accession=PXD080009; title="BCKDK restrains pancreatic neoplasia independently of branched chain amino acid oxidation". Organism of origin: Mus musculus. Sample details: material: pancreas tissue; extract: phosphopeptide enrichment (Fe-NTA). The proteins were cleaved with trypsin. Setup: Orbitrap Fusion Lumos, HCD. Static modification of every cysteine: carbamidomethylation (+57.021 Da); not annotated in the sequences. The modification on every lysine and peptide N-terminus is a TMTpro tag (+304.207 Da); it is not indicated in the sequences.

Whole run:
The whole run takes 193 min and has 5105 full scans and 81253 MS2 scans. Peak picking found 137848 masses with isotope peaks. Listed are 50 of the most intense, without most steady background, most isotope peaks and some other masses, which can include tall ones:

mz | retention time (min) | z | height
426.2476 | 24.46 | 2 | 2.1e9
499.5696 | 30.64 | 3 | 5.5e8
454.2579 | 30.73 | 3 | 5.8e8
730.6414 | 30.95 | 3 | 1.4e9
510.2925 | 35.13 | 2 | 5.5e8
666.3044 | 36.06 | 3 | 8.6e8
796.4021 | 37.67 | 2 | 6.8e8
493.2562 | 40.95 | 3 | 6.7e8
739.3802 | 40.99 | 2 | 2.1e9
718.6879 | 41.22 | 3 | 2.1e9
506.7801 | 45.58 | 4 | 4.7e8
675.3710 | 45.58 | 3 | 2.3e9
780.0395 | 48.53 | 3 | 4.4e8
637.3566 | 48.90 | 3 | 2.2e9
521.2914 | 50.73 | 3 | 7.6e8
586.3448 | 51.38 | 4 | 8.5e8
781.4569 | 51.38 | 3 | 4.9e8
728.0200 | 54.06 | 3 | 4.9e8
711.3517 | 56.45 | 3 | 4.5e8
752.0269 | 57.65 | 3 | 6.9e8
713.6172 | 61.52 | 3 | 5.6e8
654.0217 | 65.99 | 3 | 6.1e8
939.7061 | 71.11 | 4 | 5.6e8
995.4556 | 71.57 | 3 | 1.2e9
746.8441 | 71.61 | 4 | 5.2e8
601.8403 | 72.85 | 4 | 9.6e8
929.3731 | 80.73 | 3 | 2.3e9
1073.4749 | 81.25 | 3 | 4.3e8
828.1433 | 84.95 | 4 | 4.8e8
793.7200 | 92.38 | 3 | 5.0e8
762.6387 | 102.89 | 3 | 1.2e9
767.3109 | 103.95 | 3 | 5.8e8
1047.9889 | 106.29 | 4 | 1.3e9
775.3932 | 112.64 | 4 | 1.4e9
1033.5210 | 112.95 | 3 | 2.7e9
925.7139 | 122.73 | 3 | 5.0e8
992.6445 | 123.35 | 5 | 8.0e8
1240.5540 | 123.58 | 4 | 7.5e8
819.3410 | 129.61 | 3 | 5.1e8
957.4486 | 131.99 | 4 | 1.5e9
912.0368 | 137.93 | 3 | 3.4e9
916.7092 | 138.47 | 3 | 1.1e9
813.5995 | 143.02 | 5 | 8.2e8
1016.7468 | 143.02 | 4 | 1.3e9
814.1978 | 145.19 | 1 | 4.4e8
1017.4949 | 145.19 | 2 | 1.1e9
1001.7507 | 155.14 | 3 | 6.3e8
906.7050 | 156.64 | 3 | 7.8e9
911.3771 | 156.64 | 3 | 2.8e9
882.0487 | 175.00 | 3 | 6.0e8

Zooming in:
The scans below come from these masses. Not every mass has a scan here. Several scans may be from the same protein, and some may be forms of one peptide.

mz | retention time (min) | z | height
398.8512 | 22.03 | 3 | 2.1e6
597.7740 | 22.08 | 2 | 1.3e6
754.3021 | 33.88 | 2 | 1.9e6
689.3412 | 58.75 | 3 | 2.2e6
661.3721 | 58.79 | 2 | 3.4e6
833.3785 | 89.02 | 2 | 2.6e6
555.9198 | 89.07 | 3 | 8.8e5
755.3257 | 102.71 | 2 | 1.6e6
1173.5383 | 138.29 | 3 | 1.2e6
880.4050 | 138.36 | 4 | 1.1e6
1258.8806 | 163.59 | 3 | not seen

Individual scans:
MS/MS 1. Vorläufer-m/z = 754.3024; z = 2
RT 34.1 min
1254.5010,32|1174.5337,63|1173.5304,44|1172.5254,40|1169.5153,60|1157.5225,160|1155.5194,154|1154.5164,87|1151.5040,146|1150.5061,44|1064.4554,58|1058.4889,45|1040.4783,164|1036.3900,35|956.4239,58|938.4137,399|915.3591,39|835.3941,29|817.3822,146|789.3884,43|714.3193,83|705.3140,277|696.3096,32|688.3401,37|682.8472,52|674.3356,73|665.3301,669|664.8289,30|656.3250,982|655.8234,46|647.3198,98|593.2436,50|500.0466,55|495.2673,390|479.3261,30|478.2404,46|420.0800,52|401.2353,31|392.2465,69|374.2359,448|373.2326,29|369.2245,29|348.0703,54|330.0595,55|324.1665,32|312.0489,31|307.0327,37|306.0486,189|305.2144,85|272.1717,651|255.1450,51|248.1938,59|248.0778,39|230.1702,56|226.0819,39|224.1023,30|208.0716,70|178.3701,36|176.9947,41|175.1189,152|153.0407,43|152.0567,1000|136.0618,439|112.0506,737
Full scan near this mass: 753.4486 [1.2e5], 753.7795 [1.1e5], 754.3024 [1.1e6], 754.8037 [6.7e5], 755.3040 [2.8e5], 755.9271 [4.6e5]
Sequences that fit:
1. S[+79.9663]PGCEPGS[+79.9663]PR - 99%
Peak identities:
mz,ion
272.1717,y2+
938.4137,y9-H3PO4+
495.2673,y5-H3PO4+
705.3140,p-H3PO4++
175.1189,y1+
817.3822,b5-H3PO4+
305.2144,whole tag
255.1450,y2-NH3+
593.2436,y5+
915.3591,b5+
688.3401,b4-H3PO4+
1036.3900,y9+

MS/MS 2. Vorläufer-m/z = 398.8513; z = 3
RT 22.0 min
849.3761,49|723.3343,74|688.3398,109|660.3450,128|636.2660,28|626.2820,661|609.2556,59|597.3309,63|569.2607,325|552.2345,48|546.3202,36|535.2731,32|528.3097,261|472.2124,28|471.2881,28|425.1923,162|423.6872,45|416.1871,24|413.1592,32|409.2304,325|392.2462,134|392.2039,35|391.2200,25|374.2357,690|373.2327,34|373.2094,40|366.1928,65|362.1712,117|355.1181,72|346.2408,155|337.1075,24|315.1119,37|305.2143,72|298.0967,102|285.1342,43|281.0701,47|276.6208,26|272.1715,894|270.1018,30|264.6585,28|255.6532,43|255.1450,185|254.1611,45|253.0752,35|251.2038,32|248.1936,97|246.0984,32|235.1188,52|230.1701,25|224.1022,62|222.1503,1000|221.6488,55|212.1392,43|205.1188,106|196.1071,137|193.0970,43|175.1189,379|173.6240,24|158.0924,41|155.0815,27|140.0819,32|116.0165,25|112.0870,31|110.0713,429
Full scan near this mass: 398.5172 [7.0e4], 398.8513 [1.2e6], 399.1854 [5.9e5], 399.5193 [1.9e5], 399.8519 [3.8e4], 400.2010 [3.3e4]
Sequences that fit:
1. S[+79.9663]PGCHPR - 99%
Peak identities:
mz,ion
272.1715,y2+
626.2820,b3+
110.0713,Imm-H
175.1189,y1+
409.2304,y3+
569.2607,b2+
528.3097,b3-H3PO4+
255.1450,y2-NH3+
362.1712,y6++
688.3398,b4-H3PO4+
205.1188,y3++
298.0967,internal-CH
723.3343,y6+
305.2143,whole tag
355.1181,internal-GCH
366.1928,p-H3PO4+++
609.2556,y5-NH3+
235.1188,internal-HP
552.2345,y4-NH3+
254.1611,y2-H2O+
285.1342,y4++
158.0924,y1-NH3+
315.1119,internal-PGC
392.2039,y3-NH3+
112.0870,Imm-R-NH3
270.1018,internal-CH-CO
472.2124,b1+
471.2881,b2-H3PO4+
155.0815,internal-PG
276.6208,y4-NH3++
391.2200,y3-H2O+

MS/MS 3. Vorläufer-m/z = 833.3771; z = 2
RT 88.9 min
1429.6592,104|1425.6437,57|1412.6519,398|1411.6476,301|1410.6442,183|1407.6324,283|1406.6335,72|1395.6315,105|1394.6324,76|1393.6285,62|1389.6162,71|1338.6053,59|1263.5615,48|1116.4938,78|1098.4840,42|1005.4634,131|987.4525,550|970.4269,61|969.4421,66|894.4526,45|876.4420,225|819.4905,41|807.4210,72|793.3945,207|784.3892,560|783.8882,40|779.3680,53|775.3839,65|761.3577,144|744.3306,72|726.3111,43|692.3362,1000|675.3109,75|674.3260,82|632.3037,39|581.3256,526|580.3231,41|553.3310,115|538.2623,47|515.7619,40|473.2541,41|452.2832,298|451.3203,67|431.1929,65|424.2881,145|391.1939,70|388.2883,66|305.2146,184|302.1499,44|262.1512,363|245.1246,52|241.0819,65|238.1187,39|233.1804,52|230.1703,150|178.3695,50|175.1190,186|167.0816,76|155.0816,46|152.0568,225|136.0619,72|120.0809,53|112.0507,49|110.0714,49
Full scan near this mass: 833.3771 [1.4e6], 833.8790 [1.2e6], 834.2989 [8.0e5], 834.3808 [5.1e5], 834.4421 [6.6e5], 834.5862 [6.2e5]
Sequences that fit:
1. FEPES[+79.9663]PGFESR - 99%
Peak identities:
mz,ion
692.3362,y6+
784.3892,p-H3PO4++
987.4525,y9-H3PO4+
581.3256,b2+
262.1512,y2+
452.2832,b1+
876.4420,b5-H3PO4+
175.1190,y1+
305.2146,whole tag
424.2881,a1+
761.3577,y7-H3PO4+
553.3310,a2+
674.3260,y6-H2O+
1116.4938,y10-H3PO4+
675.3109,y6-NH3+
807.4210,b4+
391.1939,y3+
431.1929,internal-PGFE
120.0809,Imm-F
245.1246,y2-NH3+
538.2623,y4+
155.0816,internal-PG
302.1499,internal-PGF

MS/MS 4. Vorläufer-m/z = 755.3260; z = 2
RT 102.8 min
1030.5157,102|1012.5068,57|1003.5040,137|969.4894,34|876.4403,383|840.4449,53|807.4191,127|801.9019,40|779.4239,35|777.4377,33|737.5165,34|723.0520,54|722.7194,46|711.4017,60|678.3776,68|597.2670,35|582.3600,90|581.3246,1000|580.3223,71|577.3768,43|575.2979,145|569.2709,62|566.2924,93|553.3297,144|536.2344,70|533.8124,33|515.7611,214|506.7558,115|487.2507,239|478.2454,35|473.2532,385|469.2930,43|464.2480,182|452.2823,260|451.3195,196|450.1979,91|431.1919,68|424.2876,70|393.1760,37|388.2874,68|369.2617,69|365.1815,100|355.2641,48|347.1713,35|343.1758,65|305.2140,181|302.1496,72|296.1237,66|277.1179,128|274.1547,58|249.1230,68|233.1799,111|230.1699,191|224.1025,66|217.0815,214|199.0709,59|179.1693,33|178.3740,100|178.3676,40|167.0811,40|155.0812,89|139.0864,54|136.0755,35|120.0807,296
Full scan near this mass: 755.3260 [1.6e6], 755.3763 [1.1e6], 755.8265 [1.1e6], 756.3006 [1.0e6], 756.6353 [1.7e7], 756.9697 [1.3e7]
Against scan 3, the neutral mass is about 156.10 Da lighter. The peaks in common include that scan's b1+, b2+ and b4+. Shifted by that mass: that scan's y6+ to 536.2344 (y5+ here).
Sequences that fit:
1. FEPES[+79.9663]PGFES - 99%
Peak identities:
mz,ion
581.3246,b2+
876.4403,b5-H3PO4+
120.0807,Imm-F
452.2823,b1+
217.0815,y2-H2O+
305.2140,whole tag
553.3297,a2+
807.4191,b4+
1030.5157,b7-H3PO4+
302.1496,internal-PGF
424.2876,a1+
536.2344,y5+
678.3776,b3+
431.1919,internal-PGFE
779.4239,a4+

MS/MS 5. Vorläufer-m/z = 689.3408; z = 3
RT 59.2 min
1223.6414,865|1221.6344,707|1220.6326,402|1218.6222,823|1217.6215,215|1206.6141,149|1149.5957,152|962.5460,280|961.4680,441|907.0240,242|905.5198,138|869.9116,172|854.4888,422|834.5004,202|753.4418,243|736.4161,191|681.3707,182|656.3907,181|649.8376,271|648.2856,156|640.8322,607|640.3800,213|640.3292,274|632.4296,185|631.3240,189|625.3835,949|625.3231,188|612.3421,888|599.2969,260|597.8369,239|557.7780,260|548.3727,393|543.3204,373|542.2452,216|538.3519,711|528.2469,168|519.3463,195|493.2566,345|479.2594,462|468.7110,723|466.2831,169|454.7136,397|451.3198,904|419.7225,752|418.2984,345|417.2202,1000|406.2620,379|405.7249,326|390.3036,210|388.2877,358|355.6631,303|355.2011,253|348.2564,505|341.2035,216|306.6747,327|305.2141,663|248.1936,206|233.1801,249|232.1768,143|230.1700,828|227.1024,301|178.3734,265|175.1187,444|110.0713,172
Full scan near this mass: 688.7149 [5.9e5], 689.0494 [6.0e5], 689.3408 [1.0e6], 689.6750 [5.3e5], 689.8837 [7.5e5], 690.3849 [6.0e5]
Sequences that fit:
1. THS[+79.9663]PEFETQSSK - 99%
Peak identities:
mz,ion
625.3835,y3+
451.3198,y1+
612.3421,b3-H3PO4+
419.7225,b5-H3PO4++
468.7110,b5++
538.3519,y2+
305.2141,whole tag
854.4888,y5+
406.2620,b1+
543.3204,b2+
493.2566,b6-H3PO4++
306.6747,b3-H3PO4++
355.6631,b3++
557.7780,b7-H3PO4++
355.2011,b4-H3PO4++
753.4418,y4+
542.2452,b6++
736.4161,y4-NH3+
110.0713,Imm-H
648.2856,b8-H2O++

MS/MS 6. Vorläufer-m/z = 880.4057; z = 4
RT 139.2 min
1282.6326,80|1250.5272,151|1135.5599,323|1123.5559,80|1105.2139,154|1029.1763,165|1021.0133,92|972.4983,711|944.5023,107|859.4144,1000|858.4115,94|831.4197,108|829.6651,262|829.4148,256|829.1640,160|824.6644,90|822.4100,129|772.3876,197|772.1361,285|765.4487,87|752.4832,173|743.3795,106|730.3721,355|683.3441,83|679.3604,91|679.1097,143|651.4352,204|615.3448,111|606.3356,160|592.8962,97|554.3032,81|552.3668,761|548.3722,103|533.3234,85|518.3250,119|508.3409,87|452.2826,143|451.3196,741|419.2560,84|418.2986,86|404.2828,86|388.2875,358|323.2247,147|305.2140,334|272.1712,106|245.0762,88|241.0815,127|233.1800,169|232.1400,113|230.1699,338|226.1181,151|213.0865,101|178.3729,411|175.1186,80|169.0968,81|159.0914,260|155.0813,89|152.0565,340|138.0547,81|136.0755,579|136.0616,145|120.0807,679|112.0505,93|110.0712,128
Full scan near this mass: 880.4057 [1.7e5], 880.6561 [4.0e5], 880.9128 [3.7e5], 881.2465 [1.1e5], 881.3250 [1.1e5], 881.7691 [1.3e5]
Sequences that fit:
1. FYDEIYFDS[+79.9663]DS[+79.9663]EDEDKTVTK - 98%
Peak identities:
mz,ion
859.4144,b4+
552.3668,y2+
451.3196,y1+
972.4983,b5+
120.0807,Imm-F
136.0755,Imm-Y
730.3721,b3+
305.2140,whole tag
1135.5599,b6+
651.4352,y3+
752.4832,y4+
452.2826,b1+
615.3448,b2+
831.4197,a4+
944.5023,a5+
592.8962,y5++
245.0762,internal-DE
1282.6326,b7+

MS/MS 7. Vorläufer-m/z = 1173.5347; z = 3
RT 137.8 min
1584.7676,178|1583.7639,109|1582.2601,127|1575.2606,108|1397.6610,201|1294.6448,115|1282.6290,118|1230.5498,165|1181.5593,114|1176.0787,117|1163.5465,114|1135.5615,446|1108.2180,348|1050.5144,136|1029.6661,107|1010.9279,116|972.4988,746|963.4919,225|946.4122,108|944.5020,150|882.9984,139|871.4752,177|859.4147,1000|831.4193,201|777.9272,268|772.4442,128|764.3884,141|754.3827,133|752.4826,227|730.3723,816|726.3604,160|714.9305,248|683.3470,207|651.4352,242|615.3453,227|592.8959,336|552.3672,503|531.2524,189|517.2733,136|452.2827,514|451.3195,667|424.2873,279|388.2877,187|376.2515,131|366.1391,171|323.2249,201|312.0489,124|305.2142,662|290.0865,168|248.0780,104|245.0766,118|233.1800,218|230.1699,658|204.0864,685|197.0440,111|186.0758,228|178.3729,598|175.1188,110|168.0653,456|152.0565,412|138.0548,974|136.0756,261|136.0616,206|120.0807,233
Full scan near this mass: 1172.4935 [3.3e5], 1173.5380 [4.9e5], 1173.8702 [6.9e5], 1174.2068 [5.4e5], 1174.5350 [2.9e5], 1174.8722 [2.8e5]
Same neutral mass as scan 6, in a different charge state. The peaks in common include that scan's b5+, b6+, b7+, y1+, y2+, y3+, y4+ and y5++.
Sequences that fit:
1. FYDEIYFDS[+79.9663]DS[+79.9663]EDEDKTVTK - 99%
Peak identities:
mz,ion
859.4147,b4+
730.3723,b3+
972.4988,b5+
451.3195,y1+
305.2142,whole tag
452.2827,b1+
552.3672,y2+
1135.5615,b6+
592.8959,y5++
424.2873,a1+
136.0756,Imm-Y
714.9305,y7++
651.4352,y3+
120.0807,Imm-F
752.4826,y4+
615.3453,b2+
1397.6610,b8+
831.4193,a4+
871.4752,y10-H3PO4++
944.5020,a5+
772.4442,y8++
1282.6290,b7+
245.0766,internal-DE

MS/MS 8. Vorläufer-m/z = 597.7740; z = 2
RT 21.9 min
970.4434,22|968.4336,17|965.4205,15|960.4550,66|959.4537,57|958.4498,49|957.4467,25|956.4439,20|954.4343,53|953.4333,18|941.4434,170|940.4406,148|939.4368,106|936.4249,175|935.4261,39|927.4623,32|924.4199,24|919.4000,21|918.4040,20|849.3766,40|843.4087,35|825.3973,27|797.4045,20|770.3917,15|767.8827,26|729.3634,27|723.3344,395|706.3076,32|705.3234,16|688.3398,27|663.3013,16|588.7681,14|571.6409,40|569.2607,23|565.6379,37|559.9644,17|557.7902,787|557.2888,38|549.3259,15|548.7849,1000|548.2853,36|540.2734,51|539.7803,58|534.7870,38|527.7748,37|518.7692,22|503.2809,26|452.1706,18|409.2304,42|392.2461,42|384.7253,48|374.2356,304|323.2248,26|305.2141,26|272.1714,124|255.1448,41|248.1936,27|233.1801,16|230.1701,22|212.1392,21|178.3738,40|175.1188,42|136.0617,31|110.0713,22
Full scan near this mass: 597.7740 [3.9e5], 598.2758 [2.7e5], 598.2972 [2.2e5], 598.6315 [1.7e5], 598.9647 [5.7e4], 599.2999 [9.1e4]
The same neutral mass as scan 2, in a different charge state and at about the same time. Shared peaks include that scan's b2+, y1+, y2+, y3+ and y6+.
Sequences that fit:
1. S[+79.9663]PGCHPR - 99%
Peak identities:
mz,ion
548.7849,p-H3PO4++
723.3344,y6+
272.1714,y2+
409.2304,y3+
175.1188,y1+
255.1448,y2-NH3+
706.3076,y6-NH3+
688.3398,b4-H3PO4+
825.3973,b5-H3PO4+
305.2141,whole tag
569.2607,b2+
110.0713,Imm-H
452.1706,internal-PGCH
588.7681,p-H2O++

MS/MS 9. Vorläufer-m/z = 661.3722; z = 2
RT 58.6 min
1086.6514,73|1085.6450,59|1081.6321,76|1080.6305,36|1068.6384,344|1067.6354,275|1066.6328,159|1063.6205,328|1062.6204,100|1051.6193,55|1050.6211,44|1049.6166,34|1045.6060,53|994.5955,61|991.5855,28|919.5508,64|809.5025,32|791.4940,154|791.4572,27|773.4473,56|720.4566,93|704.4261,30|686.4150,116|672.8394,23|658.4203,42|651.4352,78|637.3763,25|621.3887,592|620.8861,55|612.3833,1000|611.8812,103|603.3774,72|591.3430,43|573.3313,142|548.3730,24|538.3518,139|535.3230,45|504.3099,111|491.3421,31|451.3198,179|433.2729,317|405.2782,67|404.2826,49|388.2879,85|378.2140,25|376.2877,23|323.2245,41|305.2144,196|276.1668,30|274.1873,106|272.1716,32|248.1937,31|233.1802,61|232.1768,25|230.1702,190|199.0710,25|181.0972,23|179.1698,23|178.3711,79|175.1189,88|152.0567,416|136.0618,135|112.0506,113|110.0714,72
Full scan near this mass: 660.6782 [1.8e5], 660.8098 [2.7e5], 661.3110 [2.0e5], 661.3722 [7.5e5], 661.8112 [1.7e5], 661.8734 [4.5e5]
Sequences that fit:
1. AGS[+79.9663]AISK - 60%
Peak identities:
mz,ion
612.3833,p-H3PO4++
433.2729,b2+
305.2144,whole tag
451.3198,y1+
791.4940,y5-H3PO4+
573.3313,b4-H3PO4+
538.3518,y2+
686.4150,b5-H3PO4+
651.4352,y3+
405.2782,a2+
773.4473,b6-H3PO4+

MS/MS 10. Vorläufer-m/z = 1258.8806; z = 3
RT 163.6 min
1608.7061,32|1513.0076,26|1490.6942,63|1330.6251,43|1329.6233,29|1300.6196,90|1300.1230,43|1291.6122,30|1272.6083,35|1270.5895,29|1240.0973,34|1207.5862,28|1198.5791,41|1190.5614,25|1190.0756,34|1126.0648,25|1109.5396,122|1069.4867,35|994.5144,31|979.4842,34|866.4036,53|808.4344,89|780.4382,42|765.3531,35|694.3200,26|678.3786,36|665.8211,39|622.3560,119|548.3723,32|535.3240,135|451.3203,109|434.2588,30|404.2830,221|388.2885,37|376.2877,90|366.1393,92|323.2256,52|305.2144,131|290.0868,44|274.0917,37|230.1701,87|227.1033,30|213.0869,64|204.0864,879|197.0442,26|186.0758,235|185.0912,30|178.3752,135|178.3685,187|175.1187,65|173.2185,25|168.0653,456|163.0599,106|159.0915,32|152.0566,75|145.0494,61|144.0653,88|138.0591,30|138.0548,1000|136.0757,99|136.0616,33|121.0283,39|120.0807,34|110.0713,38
Sequences that fit:
1. VMSWWDYGYQITAMAN[+1378.4757]R - 90%
Peak identities:
mz,ion
138.0548,oxonium HexNAc fragment
204.0864,oxonium HexNAc
168.0653,oxonium HexNAc-2H2O
186.0758,oxonium HexNAc-H2O
404.2830,b1+
535.3240,b2+
305.2144,whole tag
1109.5396,b6+
622.3560,b3+
136.0757,Imm-Y
366.1393,oxonium HexHexNAc
376.2877,a1+
1300.6196,Y1++ 13C
808.4344,b4+
144.0653,oxonium HexNAc fragment
175.1187,y1+
1330.6251,b8+ 13C
1300.1230,Y1++
780.4382,a4+
1198.5791,Y0++
1272.6083,b7+
159.0915,Imm-W
994.5144,b5+
1329.6233,b8+
1270.5895,y11-NH3+

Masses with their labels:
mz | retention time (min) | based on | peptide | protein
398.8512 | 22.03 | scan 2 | S[+79.9663]PGCHPR | Znf768
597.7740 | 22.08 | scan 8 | S[+79.9663]PGCHPR | Znf768
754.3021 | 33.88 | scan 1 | S[+79.9663]PGCEPGS[+79.9663]PR | Znf768
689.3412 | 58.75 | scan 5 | THS[+79.9663]PEFETQSSK | Znf768
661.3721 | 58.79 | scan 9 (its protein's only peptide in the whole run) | AGS[+79.9663]AISK (uncertain) | Neil3, if the peptide is right (rests on one peptide)
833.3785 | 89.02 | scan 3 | FEPES[+79.9663]PGFESR | Znf768
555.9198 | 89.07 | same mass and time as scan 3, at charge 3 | FEPES[+79.9663]PGFESR | Znf768
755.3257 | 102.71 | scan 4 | FEPES[+79.9663]PGFES | Znf768
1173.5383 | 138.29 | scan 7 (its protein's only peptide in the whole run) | FYDEIYFDS[+79.9663]DS[+79.9663]EDEDKTVTK | Eapp (rests on one peptide)
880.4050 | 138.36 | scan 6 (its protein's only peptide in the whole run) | FYDEIYFDS[+79.9663]DS[+79.9663]EDEDKTVTK | Eapp (rests on one peptide)
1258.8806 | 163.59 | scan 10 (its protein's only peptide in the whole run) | VMSWWDYGYQITAMAN[+1378.4757]R | Stt3a (rests on one peptide)

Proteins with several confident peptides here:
- Scans 1, 2, 3, 4, 5 and 8: 5 peptides of Zinc finger protein 768 (Znf768, Q8R0T2). These scans cover residues 82-92, 128-144 and 189-200 of its 568 residues.